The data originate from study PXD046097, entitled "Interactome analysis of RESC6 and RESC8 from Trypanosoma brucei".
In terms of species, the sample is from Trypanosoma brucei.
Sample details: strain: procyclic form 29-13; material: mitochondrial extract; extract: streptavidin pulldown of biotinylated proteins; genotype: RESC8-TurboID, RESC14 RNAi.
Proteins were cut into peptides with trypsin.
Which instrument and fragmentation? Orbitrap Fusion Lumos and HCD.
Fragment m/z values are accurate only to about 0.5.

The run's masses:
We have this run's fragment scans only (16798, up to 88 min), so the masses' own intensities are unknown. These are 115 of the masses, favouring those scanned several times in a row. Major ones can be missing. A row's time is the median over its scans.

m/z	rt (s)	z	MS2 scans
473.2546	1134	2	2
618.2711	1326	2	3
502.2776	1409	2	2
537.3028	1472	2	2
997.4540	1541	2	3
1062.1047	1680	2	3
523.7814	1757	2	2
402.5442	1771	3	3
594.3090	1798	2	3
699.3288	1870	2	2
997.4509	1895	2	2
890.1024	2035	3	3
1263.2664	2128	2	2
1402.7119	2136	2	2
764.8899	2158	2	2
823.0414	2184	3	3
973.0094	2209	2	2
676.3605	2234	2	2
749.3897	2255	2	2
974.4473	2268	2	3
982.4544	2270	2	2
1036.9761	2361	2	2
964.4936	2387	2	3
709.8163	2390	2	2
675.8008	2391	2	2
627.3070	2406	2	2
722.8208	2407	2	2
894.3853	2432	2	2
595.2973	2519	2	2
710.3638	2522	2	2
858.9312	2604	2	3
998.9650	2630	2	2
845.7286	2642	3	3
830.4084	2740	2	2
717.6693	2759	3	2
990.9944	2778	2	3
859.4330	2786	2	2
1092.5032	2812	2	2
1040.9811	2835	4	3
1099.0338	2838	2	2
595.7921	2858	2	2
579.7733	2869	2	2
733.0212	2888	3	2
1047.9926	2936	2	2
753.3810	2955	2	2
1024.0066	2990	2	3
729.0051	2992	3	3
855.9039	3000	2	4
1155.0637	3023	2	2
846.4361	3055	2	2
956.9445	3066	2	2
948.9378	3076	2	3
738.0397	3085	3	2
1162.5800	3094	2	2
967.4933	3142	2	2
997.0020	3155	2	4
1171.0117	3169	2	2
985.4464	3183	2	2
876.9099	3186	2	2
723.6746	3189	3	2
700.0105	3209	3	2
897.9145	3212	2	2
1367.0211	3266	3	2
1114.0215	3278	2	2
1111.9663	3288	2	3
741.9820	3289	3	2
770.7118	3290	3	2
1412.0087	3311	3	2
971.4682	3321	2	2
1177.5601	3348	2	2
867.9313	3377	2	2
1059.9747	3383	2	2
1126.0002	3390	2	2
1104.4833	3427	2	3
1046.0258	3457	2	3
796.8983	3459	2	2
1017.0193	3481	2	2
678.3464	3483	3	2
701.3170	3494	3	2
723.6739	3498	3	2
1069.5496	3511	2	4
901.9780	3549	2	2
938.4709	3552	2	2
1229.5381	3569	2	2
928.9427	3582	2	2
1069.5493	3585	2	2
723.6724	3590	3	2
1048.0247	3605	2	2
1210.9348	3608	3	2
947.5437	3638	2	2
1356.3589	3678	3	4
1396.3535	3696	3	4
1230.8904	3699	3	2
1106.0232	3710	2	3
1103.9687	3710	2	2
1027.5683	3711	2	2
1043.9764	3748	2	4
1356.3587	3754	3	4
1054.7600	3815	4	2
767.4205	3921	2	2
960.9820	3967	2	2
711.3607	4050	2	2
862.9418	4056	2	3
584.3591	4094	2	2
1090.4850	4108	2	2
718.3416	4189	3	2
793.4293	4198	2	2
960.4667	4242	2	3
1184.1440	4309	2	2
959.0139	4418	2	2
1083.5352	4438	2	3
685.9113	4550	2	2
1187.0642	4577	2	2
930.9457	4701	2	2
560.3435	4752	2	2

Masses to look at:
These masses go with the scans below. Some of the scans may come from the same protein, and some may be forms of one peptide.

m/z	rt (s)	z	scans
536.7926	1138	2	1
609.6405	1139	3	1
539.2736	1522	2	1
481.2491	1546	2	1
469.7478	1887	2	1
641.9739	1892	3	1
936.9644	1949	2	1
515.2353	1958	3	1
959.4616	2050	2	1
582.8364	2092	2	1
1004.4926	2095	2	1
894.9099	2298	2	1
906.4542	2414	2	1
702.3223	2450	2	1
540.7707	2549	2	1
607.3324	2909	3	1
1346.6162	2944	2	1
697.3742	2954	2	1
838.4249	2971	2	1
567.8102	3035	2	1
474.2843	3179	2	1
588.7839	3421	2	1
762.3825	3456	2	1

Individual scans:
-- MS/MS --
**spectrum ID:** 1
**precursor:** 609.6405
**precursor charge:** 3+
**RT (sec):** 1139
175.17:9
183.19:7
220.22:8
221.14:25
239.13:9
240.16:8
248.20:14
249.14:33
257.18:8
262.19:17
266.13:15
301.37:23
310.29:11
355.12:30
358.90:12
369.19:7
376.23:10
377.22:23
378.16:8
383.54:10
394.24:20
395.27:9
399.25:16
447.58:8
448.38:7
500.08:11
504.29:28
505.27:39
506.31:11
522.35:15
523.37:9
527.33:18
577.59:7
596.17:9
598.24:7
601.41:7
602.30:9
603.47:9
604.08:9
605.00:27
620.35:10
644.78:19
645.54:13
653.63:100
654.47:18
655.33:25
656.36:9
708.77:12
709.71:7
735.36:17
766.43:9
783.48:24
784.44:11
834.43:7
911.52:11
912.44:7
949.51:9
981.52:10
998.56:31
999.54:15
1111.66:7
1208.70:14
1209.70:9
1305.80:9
Best candidate: QHQQPPLSQQQQHSR
Chance of being right: 0.99
From: Uncharacterized protein (Tb08.5H5.480, Q57UJ2)
Peak labels:
175.17: y1
248.20: b2-H2O
249.14: b2-NH3
262.19: y2
266.13: b2
310.29: b5++
358.90: b6++
376.23: b3-H2O
377.22: b3-NH3
378.16: b3-NH3 13C
394.24: b3
399.25: y3
500.08: y8++
504.29: b4-H2O
505.27: b4-NH3
506.31: b4-NH3 13C
522.35: b4
527.33: y4
601.41: b5-H2O
602.30: b5-NH3
605.00: y10++
653.63: y11++
655.33: y5
656.36: y5 13C
766.43: y6-NH3
783.48: y6
784.44: y6 13C
911.52: y7
912.44: y7 13C
981.52: y8-NH3
998.56: y8
999.54: y8 13C
1111.66: y9
1208.70: y10
1209.70: y10 13C
1305.80: y11

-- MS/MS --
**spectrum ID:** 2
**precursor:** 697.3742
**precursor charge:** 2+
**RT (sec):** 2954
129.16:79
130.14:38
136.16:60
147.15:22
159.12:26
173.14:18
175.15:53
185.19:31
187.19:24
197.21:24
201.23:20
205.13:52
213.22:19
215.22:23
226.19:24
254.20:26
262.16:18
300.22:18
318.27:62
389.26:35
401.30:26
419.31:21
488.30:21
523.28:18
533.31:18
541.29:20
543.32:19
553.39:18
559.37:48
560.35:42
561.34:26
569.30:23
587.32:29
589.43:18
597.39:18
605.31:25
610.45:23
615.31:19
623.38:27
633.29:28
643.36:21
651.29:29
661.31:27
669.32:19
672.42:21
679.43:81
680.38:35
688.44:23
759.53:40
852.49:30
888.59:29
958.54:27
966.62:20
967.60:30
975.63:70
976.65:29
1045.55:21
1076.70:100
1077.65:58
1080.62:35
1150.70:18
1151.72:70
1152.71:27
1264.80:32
Best candidate: M(+15.99)GLTSESIAVITR
Chance of being right: 0.99
From: Uncharacterized protein (Tb08.5H5.480, Q57UJ2)
Peak labels:
175.15: y1
187.19: b2-H2O
205.13: b2
300.22: b3-H2O
318.27: b3
389.26: y3
401.30: b4-H2O
419.31: b4
488.30: b5-H2O or y4
559.37: y5
672.42: y6
688.44: p-H2O++
759.53: y7
888.59: y8
958.54: y9-NH3
975.63: y9
976.65: y9 13C
1076.70: y10
1077.65: y10 13C

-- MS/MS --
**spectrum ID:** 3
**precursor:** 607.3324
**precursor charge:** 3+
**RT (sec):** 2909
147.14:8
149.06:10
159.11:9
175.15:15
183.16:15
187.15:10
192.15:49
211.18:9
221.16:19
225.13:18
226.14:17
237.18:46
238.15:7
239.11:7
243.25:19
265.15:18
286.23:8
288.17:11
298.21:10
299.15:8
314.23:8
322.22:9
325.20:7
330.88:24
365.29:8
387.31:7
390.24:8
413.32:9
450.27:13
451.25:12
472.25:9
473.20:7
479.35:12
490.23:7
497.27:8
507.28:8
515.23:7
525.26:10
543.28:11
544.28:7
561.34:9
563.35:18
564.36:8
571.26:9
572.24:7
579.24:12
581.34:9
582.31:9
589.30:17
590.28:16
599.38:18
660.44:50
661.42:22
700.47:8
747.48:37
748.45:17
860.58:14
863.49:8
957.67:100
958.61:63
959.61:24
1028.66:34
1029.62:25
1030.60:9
Best candidate: YTGEVNKAPLSPLQFR
Chance of being right: 0.99
From: Uncharacterized protein (Tb08.5H5.480, Q57UJ2)
Peak labels:
175.15: y1
237.18: a2
265.15: b2
322.22: y2 or b3
330.88: y5++
450.27: y3
479.35: y8++
563.35: y4
564.36: y4 13C
579.24: y10++
660.44: y5
661.42: y5 13C
747.48: y6
748.45: y6 13C
860.58: y7
863.49: b8
957.67: y8
958.61: y8 13C
1028.66: y9
1029.62: y9 13C

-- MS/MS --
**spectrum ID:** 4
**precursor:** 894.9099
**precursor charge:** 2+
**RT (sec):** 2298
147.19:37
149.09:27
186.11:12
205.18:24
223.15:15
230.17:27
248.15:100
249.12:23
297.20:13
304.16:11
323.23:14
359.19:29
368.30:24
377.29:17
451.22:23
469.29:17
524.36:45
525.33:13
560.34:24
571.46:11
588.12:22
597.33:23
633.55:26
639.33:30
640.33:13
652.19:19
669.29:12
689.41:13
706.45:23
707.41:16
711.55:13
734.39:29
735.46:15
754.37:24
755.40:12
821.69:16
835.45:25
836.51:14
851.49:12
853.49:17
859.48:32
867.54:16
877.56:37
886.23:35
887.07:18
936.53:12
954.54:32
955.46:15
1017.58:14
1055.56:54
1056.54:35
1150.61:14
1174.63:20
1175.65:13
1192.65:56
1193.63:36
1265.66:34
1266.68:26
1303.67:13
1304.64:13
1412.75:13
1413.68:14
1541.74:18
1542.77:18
Best candidate: FGYTQHTTVDDFETK
Chance of being right: 0.99
From: Uncharacterized protein (Tb08.5H5.480, Q57UJ2)
Peak labels:
147.19: y1
205.18: b2
230.17: y2-H2O
248.15: y2
368.30: b3
377.29: y3
451.22: b4-H2O
469.29: b4
524.36: y4
525.33: y4 13C
597.33: b5
633.55: b11++
639.33: y5
640.33: y5 13C
706.45: a6
711.55: y12++
734.39: b6
735.46: b6 13C
754.37: y6
755.40: y6 13C
821.69: y14++
835.45: b7
836.51: b7 13C
853.49: y7
886.23: p-H2O++
936.53: b8
954.54: y8
955.46: y8 13C
1017.58: b9-H2O
1055.56: y9
1056.54: y9 13C
1150.61: b10
1174.63: y10-H2O
1175.65: y10-H2O 13C
1192.65: y10
1193.63: y10 13C
1265.66: b11
1266.68: b11 13C
1303.67: y11-NH3
1304.64: y11-NH3 13C
1412.75: b12
1413.68: b12 13C
1541.74: b13
1542.77: b13 13C

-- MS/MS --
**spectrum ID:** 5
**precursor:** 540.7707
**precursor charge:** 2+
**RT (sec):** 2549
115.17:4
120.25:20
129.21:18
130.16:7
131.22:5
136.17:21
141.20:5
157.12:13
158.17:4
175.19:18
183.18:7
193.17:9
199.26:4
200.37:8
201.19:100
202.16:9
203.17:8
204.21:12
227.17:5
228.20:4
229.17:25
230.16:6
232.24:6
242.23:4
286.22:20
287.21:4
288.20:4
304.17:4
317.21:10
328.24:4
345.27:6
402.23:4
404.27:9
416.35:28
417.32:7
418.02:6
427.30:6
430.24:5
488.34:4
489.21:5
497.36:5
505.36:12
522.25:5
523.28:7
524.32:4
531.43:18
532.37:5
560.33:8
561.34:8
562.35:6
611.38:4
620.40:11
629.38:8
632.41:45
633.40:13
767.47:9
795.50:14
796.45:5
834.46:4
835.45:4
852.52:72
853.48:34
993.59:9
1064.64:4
Best candidate: DLGYTDALGR
Chance of being right: 0.99
From: Uncharacterized protein (Tb08.5H5.480, Q57UJ2)
Peak labels:
136.17: immonium Y
157.12: y1-H2O
175.19: y1
201.19: a2
229.17: b2
232.24: y2
286.22: b3
328.24: y3-NH3
345.27: y3
416.35: y4
417.32: y4 13C
531.43: y5
632.41: y6
633.40: y6 13C
795.50: y7
796.45: y7 13C
834.46: y8-H2O
835.45: y8-NH3
852.52: y8
853.48: y8 13C

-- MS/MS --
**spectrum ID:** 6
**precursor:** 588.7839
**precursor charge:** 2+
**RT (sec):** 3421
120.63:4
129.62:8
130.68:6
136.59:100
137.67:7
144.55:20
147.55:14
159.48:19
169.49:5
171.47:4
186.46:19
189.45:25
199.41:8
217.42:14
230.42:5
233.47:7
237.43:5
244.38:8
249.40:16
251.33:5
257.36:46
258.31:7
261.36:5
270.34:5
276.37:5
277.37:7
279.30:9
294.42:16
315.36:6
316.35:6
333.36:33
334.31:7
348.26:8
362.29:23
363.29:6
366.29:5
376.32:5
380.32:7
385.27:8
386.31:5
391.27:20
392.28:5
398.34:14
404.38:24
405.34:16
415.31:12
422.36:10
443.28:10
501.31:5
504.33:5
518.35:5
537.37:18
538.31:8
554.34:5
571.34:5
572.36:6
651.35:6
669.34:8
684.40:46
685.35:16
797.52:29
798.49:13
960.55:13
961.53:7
Best candidate: DTYLFDQFK
Chance of being right: 0.99
From: Uncharacterized protein (Tb08.5H5.480, Q57UJ2)
Peak labels:
294.42: y2
362.29: b3-H2O
363.29: b3-H2O 13C
380.32: b3
404.38: y3-H2O
422.36: y3
537.37: y4
538.31: y4 13C
684.40: y5
685.35: y5 13C
797.52: y6
798.49: y6 13C
960.55: y7
961.53: y7 13C

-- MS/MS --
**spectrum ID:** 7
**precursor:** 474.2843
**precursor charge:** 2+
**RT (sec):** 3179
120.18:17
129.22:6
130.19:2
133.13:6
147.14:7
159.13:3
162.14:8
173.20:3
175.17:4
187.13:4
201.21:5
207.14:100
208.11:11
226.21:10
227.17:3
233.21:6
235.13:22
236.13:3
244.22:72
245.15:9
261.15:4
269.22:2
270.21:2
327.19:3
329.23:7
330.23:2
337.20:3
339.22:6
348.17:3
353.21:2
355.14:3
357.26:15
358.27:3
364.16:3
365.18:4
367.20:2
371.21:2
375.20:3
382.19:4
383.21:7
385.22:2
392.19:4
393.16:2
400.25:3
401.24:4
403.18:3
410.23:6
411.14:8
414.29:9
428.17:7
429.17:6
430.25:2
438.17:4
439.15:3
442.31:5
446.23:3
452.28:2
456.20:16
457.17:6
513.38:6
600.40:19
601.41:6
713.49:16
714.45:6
Best candidate: SFLSVGLPK
Chance of being right: 0.99
From: Uncharacterized protein (Tb08.5H5.480, Q57UJ2)
Peak labels:
120.18: immonium F
147.14: y1
207.14: a2
226.21: y2-H2O
235.13: b2
244.22: y2
339.22: y3-H2O
348.17: b3
357.26: y3
358.27: y3 13C
414.29: y4
513.38: y5
600.40: y6
601.41: y6 13C
713.49: y7
714.45: y7 13C

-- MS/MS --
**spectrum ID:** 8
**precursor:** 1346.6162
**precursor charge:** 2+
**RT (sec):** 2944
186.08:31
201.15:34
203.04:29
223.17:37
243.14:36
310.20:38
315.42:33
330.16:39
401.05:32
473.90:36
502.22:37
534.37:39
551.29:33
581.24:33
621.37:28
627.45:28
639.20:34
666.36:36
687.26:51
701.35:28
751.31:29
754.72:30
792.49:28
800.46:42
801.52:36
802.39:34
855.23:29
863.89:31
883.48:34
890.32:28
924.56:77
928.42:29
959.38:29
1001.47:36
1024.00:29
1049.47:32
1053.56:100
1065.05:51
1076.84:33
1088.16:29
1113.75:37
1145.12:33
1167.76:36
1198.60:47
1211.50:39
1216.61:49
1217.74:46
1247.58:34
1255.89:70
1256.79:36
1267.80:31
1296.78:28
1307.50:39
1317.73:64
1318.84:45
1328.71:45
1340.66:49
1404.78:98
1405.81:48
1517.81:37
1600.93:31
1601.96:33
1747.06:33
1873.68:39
Best candidate: SLEATNADGSNDLSTYEANTSQLYK
Chance of being right: 0.99
From: Uncharacterized protein (Tb08.5H5.480, Q57UJ2)
Peak labels:
201.15: b2
310.20: y2
330.16: b3
502.22: b5
551.29: y4
621.37: y5-NH3
687.26: b7
924.56: y8
928.42: b10-H2O
1053.56: y9
1216.61: y10
1217.74: y10 13C
1317.73: y11
1318.84: y11 13C
1404.78: y12
1405.81: y12 13C
1517.81: y13

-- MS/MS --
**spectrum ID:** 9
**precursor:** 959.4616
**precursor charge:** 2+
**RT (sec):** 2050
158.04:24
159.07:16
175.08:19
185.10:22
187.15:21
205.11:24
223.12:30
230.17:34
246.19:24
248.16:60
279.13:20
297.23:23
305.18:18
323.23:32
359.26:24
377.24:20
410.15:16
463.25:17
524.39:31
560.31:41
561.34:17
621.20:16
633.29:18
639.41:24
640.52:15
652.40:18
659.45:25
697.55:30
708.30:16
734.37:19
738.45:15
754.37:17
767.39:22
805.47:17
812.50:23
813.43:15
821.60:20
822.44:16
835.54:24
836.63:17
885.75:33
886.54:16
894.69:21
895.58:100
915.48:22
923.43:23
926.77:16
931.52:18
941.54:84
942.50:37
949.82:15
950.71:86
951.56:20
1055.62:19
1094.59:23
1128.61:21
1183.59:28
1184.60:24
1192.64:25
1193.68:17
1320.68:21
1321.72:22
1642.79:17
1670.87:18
Best candidate: KFGYTQHTTVDDFETK as its M+1 isotope
Chance of being right: 0.95
From: Uncharacterized protein (Tb08.5H5.480, Q57UJ2)
Peak labels:
230.17: y2-H2O
248.16: y2
305.18: a3
359.26: y3-H2O
377.24: y3
524.39: y4
639.41: y5
697.55: a6 or b12++
708.30: b6-NH3
754.37: y6
821.60: y14++
835.54: y7-H2O or b14++
1055.62: y9
1192.64: y10
1193.68: y10 13C
1320.68: y11
1321.72: y11 13C

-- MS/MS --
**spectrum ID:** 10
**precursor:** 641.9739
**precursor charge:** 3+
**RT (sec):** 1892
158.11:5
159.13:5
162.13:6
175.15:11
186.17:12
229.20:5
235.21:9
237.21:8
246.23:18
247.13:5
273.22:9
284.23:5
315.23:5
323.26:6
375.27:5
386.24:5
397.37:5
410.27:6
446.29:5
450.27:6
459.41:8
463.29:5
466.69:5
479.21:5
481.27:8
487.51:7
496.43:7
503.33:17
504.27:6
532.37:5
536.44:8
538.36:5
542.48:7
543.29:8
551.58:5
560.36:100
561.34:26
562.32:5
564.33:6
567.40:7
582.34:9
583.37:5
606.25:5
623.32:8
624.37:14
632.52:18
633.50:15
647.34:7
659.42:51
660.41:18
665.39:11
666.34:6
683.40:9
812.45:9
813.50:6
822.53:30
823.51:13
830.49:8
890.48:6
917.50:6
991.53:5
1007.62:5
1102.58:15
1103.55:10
Best candidate: none found

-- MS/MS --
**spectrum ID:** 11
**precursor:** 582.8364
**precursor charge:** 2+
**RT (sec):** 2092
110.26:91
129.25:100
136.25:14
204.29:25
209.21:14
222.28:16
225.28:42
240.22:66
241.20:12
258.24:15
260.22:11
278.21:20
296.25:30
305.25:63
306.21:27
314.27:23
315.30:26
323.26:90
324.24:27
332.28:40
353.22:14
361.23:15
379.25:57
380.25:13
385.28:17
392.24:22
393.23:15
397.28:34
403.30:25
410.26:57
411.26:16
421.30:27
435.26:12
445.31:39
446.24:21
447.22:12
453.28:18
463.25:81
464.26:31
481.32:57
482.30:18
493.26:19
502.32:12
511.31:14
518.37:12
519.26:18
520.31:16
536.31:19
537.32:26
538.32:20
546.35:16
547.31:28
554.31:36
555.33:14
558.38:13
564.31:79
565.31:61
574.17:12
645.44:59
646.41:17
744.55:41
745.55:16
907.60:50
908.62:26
Best candidate: EKYVSLIQGK
Chance of being right: 0.99
From: Uncharacterized protein (Tb08.5H5.480, Q57UJ2)
Peak labels:
129.25: y1-H2O
136.25: immonium Y
204.29: y2
240.22: b2-H2O
258.24: b2
314.27: y3-H2O
323.26: y6++
332.28: y3
403.30: b3-H2O
421.30: b3
445.31: y4
481.32: b8++
502.32: b4-H2O
518.37: y9++
520.31: b4
558.38: y5
574.17: p-H2O++
645.44: y6
646.41: y6 13C
744.55: y7
745.55: y7 13C
907.60: y8
908.62: y8 13C

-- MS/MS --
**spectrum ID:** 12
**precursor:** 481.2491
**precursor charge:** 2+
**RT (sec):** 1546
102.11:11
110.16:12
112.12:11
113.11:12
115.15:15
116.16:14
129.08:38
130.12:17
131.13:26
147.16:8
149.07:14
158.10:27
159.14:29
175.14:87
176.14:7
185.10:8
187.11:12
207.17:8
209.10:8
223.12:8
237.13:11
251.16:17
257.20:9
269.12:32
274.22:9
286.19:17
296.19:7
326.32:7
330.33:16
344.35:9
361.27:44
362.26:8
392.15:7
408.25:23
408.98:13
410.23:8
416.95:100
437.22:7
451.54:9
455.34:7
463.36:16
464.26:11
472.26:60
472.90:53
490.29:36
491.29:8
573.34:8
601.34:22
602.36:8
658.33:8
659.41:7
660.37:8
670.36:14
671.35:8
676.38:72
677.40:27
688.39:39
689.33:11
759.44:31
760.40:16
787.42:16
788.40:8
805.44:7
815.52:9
Best candidate: ERWESVR
Chance of being right: 0.99
From: Uncharacterized protein (Tb08.5H5.480, Q57UJ2)
Peak labels:
102.11: a1
158.10: y1-NH3
159.14: immonium W
175.14: y1
257.20: y2-NH3
269.12: b2-NH3
274.22: y2
286.19: b2
361.27: y3
362.26: y3 13C
416.95: y6++
455.34: b3-NH3
490.29: y4
491.29: y4 13C
573.34: a4
601.34: b4
602.36: b4 13C
658.33: y5-H2O
660.37: a5
670.36: b5-H2O
676.38: y5
677.40: y5 13C
688.39: b5
689.33: b5 13C
787.42: b6
788.40: b6 13C

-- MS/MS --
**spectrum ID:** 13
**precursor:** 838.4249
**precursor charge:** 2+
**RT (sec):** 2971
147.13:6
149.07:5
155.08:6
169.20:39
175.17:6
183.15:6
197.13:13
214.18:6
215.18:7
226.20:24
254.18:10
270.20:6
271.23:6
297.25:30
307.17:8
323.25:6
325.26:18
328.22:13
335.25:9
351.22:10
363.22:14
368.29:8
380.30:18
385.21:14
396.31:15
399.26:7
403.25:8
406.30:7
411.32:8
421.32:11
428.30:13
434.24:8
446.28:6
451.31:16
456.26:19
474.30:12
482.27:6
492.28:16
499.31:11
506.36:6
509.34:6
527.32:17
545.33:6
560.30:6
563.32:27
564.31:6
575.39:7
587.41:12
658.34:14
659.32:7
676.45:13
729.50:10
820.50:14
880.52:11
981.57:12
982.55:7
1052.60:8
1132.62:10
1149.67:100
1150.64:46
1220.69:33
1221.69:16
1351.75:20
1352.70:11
Best candidate: AGPVMAPATGFIAANC(+57.02)K
Chance of being right: 0.99
From: Uncharacterized protein (Tb08.5H5.480, Q57UJ2)
Peak labels:
147.13: y1
226.20: b3
297.25: a4
325.26: b4
403.25: y3-H2O
421.32: y3
428.30: a5
456.26: b5
474.30: y4-H2O
482.27: y9-H2O++
492.28: y4
499.31: a6
509.34: b6-H2O
527.32: b6
545.33: y5-H2O
563.32: y5
564.31: y5 13C
575.39: y11++
658.34: y6-H2O
676.45: y6
880.52: y8
981.57: y9
1052.60: y10
1132.62: y11-NH3
1149.67: y11
1150.64: y11 13C
1220.69: y12
1221.69: y12 13C
1351.75: y13

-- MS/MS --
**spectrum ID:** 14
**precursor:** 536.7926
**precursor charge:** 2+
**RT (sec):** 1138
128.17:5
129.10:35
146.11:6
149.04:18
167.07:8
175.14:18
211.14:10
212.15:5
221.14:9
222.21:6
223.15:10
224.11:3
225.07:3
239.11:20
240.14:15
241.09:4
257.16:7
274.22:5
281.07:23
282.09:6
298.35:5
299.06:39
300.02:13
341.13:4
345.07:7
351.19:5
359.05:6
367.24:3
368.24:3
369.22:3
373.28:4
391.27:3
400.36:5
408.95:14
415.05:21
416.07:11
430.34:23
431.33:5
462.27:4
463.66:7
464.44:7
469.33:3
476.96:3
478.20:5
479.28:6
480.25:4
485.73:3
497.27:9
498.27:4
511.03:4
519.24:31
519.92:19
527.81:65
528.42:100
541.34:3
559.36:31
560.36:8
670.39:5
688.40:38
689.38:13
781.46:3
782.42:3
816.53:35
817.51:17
Best candidate: QQKEEGVVR
Chance of being right: 0.99
From: Uncharacterized protein (Tb08.5H5.480, Q57UJ2)
Peak labels:
175.14: y1
239.11: b2-H2O
274.22: y2
367.24: b3-H2O
373.28: y3
408.95: y7++
430.34: y4
431.33: y4 13C
497.27: b4-NH3
498.27: b4-NH3 13C
527.81: p-H2O++
541.34: y5-H2O
559.36: y5
560.36: y5 13C
670.39: y6-H2O
688.40: y6
689.38: y6 13C
781.46: b7-H2O
782.42: b7-NH3
816.53: y7
817.51: y7 13C

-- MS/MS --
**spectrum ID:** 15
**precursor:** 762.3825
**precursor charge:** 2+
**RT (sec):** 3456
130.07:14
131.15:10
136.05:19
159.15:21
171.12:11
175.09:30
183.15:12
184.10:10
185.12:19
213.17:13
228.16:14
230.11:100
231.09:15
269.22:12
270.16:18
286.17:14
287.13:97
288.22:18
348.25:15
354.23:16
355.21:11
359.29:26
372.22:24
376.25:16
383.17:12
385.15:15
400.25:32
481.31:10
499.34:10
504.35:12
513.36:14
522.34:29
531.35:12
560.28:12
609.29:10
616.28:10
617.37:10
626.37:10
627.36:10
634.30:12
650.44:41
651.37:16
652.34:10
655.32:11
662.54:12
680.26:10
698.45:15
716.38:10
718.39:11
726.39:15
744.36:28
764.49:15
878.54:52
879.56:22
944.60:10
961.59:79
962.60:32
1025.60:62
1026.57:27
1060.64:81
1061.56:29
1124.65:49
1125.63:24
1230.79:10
Best candidate: NDGLVM(+15.99)DIQYAIR
Chance of being right: 0.99
From: Uncharacterized protein (Tb08.5H5.480, Q57UJ2)
Peak labels:
136.05: immonium Y
175.09: y1
213.17: b2-NH3
230.11: b2
269.22: b3-H2O
270.16: b3-NH3
287.13: b3
288.22: y2
359.29: y3
372.22: a4
383.17: b4-NH3
400.25: b4
481.31: b5-H2O
499.34: b5
504.35: y4-H2O
513.36: y8++
522.34: y4
650.44: y5
651.37: y5 13C
744.36: b7-NH3
878.54: y7
879.56: y7 13C
1025.60: y8
1026.57: y8 13C
1124.65: y9
1125.63: y9 13C

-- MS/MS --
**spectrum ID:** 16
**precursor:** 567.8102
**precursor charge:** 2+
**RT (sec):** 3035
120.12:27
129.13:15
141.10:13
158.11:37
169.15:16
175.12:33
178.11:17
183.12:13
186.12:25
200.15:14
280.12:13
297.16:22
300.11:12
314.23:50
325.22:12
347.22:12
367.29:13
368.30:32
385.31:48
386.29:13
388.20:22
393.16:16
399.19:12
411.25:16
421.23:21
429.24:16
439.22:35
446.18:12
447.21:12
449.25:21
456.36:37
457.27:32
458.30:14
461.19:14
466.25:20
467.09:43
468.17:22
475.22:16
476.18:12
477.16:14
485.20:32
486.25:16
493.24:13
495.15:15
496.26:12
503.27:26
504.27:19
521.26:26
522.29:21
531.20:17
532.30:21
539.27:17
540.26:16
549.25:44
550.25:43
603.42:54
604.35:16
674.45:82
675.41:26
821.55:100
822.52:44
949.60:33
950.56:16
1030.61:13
Best candidate: NAQFAFAPIR
Chance of being right: 0.99
From: Uncharacterized protein (Tb08.28L1.320, Q57YY3)
Peak labels:
120.12: immonium F
158.11: a2
169.15: b2-NH3
175.12: y1
186.12: b2
297.16: b3-NH3
314.23: b3
367.29: y3-H2O
368.30: y3-NH3
385.31: y3
386.29: y3 13C
411.25: y7++
456.36: y4
461.19: b4
532.30: b5
603.42: y5
604.35: y5 13C
674.45: y6
675.41: y6 13C
821.55: y7
822.52: y7 13C
949.60: y8
950.56: y8 13C

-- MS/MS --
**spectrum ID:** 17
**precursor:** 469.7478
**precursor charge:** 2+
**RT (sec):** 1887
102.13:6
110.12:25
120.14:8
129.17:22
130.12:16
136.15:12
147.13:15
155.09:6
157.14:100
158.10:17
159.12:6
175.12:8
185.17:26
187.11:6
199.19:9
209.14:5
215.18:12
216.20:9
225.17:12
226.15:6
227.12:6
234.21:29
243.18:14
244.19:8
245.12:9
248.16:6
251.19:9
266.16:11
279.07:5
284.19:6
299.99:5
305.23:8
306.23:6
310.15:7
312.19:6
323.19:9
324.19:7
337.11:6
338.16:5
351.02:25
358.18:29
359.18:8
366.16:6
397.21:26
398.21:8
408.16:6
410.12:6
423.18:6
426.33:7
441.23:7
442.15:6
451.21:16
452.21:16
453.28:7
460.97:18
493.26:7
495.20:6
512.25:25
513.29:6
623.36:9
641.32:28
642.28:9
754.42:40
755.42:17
Best candidate: AIIEDYSK
Chance of being right: 0.99
From: Uncharacterized protein (Tb08.5H5.480, Q57UJ2)
Peak labels:
129.17: y1-H2O
136.15: immonium Y
147.13: y1
157.14: a2
185.17: b2
234.21: y2
397.21: y3
398.21: y3 13C
460.97: p-H2O++
495.20: y4-NH3
512.25: y4
513.29: y4 13C
641.32: y5
642.28: y5 13C
754.42: y6
755.42: y6 13C

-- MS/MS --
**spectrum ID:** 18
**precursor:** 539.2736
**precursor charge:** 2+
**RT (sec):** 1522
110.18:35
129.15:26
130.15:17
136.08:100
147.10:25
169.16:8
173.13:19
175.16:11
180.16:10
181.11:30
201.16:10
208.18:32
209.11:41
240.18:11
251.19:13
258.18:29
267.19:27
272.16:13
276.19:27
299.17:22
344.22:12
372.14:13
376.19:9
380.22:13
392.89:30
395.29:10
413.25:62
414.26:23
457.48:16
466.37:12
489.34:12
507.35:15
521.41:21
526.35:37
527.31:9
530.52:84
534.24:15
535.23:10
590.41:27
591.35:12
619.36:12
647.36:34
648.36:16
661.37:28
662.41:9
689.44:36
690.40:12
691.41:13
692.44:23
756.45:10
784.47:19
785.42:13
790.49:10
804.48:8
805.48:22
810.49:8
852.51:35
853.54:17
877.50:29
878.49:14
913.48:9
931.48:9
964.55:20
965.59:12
Best candidate: QPYYIHEK
Chance of being right: 0.99
From: Uncharacterized protein (Tb08.5H5.480, Q57UJ2)
Peak labels:
110.18: immonium H
129.15: y1-H2O
136.08: immonium Y
147.10: y1
208.18: b2-H2O
209.11: b2-NH3
258.18: y2-H2O
276.19: y2
372.14: b3-NH3
413.25: y3
414.26: y3 13C
526.35: y4
527.31: y4 13C
530.52: p-H2O++
534.24: b4-H2O
647.36: b5-H2O
689.44: y5
690.40: y5 13C
784.47: b6-H2O
852.51: y6
853.54: y6 13C
913.48: b7-H2O
931.48: b7

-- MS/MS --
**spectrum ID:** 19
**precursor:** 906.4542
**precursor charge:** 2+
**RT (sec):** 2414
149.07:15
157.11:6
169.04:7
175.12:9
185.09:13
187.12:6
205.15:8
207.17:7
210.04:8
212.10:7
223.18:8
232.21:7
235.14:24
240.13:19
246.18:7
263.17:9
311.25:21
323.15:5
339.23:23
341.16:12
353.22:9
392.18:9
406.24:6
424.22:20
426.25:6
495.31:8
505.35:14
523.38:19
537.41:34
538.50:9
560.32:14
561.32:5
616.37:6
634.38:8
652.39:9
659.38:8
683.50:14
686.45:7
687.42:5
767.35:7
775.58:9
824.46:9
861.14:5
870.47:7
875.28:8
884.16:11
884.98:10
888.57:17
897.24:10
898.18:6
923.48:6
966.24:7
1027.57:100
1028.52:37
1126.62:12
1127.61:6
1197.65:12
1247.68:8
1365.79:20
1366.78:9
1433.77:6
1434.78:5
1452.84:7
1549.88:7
Best candidate: VYPSPAAVPYDDPVHGK
Chance of being right: 0.99
From: Uncharacterized protein (Tb08.5H5.480, Q57UJ2)
Peak labels:
187.12: y2-NH3
235.14: a2
246.18: b2-NH3
263.17: b2
323.15: y3-H2O
341.16: y3
505.35: y9-H2O++
537.41: y5
538.50: y5 13C
634.38: y6-H2O
652.39: y6
683.50: y13++
686.45: b7
767.35: y7
775.58: y15++
1027.57: y9
1028.52: y9 13C
1126.62: y10
1127.61: y10 13C
1197.65: y11
1247.68: a12
1365.79: y13
1366.78: y13 13C
1452.84: y14
1549.88: y15

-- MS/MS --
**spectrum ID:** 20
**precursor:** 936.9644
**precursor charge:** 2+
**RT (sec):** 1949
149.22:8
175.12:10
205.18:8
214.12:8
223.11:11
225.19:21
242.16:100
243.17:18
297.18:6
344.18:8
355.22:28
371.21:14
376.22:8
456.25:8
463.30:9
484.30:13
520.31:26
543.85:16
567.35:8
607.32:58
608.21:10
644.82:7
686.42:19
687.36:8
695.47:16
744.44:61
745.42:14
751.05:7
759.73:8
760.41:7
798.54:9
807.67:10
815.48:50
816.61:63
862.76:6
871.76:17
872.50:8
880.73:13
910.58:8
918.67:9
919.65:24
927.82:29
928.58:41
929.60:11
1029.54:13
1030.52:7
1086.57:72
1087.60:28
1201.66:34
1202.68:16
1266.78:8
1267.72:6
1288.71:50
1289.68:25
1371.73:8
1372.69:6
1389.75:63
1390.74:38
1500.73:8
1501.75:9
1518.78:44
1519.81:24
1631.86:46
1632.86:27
Best candidate: LQLETSDGTLAHSGSGGSR
Chance of being right: 0.99
From: Uncharacterized protein (Tb08.5H5.480, Q57UJ2)
Peak labels:
175.12: y1
214.12: a2
225.19: b2-NH3
242.16: b2
355.22: b3
376.22: y4
463.30: y5
484.30: b4
520.31: y6
543.85: y12++
567.35: b5-H2O
607.32: y7
608.21: y7 13C
644.82: y14++
686.42: y15-H2O++
695.47: y15++
744.44: y8
745.42: y8 13C
751.05: y16-H2O++
798.54: y9-NH3
807.67: y17-H2O++
815.48: y9
816.61: y17++
880.73: y18++
910.58: y10-H2O
927.82: p-H2O++
928.58: y10
929.60: y10 13C
1029.54: y11
1030.52: y11 13C
1086.57: y12
1087.60: y12 13C
1201.66: y13
1202.68: y13 13C
1266.78: b12
1267.72: b12 13C
1288.71: y14
1289.68: y14 13C
1371.73: y15-H2O
1389.75: y15
1390.74: y15 13C
1500.73: y16-H2O
1501.75: y16-NH3
1518.78: y16
1519.81: y16 13C
1631.86: y17
1632.86: y17 13C

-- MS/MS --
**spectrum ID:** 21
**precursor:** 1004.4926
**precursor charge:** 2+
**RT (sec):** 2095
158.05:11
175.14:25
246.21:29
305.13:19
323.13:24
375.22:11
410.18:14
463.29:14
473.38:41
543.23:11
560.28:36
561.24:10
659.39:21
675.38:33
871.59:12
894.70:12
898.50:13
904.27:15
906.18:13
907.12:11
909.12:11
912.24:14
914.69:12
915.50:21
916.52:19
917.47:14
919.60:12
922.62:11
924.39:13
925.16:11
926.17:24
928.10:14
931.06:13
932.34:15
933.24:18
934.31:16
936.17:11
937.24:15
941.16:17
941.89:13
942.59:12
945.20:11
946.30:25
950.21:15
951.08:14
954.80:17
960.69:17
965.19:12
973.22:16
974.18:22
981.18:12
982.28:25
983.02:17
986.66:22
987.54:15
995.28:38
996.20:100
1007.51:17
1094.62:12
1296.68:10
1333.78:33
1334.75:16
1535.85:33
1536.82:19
Best candidate: RQEEVVYVTNDSDQGLR
Chance of being right: 0.90
From: Uncharacterized protein (Tb08.5H5.480, Q57UJ2)
Peak labels:
175.14: y1
473.38: y4
543.23: b4
675.38: y6
904.27: y8 or b7
986.66: b8-NH3
987.54: b8-NH3 13C
995.28: p-H2O++
1333.78: b11
1334.75: b11 13C
1535.85: b13
1536.82: b13 13C

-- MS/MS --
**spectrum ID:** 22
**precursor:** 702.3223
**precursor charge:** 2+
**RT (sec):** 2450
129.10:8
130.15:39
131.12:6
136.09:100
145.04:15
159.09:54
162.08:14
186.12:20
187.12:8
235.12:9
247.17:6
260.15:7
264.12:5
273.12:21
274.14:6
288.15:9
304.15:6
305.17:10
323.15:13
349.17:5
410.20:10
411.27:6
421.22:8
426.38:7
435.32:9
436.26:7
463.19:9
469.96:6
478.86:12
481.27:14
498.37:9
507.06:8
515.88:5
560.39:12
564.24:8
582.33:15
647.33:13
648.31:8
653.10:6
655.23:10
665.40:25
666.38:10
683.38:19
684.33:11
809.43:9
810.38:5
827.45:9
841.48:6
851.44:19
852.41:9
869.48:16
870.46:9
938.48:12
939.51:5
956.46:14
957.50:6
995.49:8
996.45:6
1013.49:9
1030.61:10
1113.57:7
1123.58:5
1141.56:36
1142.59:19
Best candidate: unknown

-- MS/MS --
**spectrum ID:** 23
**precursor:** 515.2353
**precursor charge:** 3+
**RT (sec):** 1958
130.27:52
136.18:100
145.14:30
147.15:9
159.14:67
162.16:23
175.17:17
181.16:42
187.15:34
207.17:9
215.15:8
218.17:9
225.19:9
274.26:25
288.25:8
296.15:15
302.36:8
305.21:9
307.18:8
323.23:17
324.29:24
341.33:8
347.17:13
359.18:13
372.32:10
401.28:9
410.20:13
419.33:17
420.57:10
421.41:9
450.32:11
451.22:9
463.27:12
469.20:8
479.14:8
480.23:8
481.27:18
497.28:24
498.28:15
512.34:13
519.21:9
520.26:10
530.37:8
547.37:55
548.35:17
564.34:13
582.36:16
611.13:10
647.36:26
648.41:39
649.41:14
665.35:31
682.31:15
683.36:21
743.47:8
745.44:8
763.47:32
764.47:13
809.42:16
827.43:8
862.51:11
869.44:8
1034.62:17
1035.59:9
Best candidate: YC(+57.02)GEGDVDTPFRK
Chance of being right: 0.99
From: Uncharacterized protein (Tb08.5H5.480, Q57UJ2)
Peak labels:
136.18: immonium Y
147.15: y1
274.26: y4++
296.15: a2
324.29: b2
450.32: y3
530.37: y4-NH3
547.37: y4
548.35: y4 13C
582.36: y10++
611.13: y11++
648.41: y5
649.41: y5 13C
682.31: b6
745.44: y6-H2O
763.47: y6
764.47: y6 13C
862.51: y7
1034.62: y9
1035.59: y9 13C

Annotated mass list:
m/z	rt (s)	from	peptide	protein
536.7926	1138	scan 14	QQKEEGVVR	Tb08.5H5.480
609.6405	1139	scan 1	QHQQPPLSQQQQHSR	Tb08.5H5.480
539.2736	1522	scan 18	QPYYIHEK	Tb08.5H5.480
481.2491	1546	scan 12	ERWESVR	Tb08.5H5.480
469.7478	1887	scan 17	AIIEDYSK	Tb08.5H5.480
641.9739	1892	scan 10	unknown	-
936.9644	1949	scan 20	LQLETSDGTLAHSGSGGSR	Tb08.5H5.480
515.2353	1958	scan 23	YC(+57.02)GEGDVDTPFRK	Tb08.5H5.480
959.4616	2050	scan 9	KFGYTQHTTVDDFETK as its M+1 isotope	Tb08.5H5.480
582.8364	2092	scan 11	EKYVSLIQGK	Tb08.5H5.480
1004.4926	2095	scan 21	RQEEVVYVTNDSDQGLR	Tb08.5H5.480
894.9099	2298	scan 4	FGYTQHTTVDDFETK	Tb08.5H5.480
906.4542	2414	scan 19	VYPSPAAVPYDDPVHGK	Tb08.5H5.480
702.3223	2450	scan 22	unknown	-
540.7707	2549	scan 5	DLGYTDALGR	Tb08.5H5.480
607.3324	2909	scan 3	YTGEVNKAPLSPLQFR	Tb08.5H5.480
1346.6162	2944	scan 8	SLEATNADGSNDLSTYEANTSQLYK	Tb08.5H5.480
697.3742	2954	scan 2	M(+15.99)GLTSESIAVITR	Tb08.5H5.480
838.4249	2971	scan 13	AGPVMAPATGFIAANC(+57.02)K	Tb08.5H5.480
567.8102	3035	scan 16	NAQFAFAPIR	Tb08.28L1.320
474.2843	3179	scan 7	SFLSVGLPK	Tb08.5H5.480
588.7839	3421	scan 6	DTYLFDQFK	Tb08.5H5.480
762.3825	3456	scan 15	NDGLVM(+15.99)DIQYAIR	Tb08.5H5.480

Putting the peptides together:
- Scans 1, 2, 3, 4, 5, 6, 7, 8, 9, 11, 12, 13, 14, 15, 17, 18, 19, 20, 21 and 23: 20 peptides of Uncharacterized protein (Tb08.5H5.480, Q57UJ2). These scans cover residues 54-61, 124-148, 256-264, 303-315, 431-446, 457-465, 503-511, 609-625, 723-729, 838-847, 854-869, 1022-1029, 1059-1068, 1141-1159, 1275-1287, 1385-1397, 1525-1541, 1549-1565 and 1721-1735 of its 1788 residues.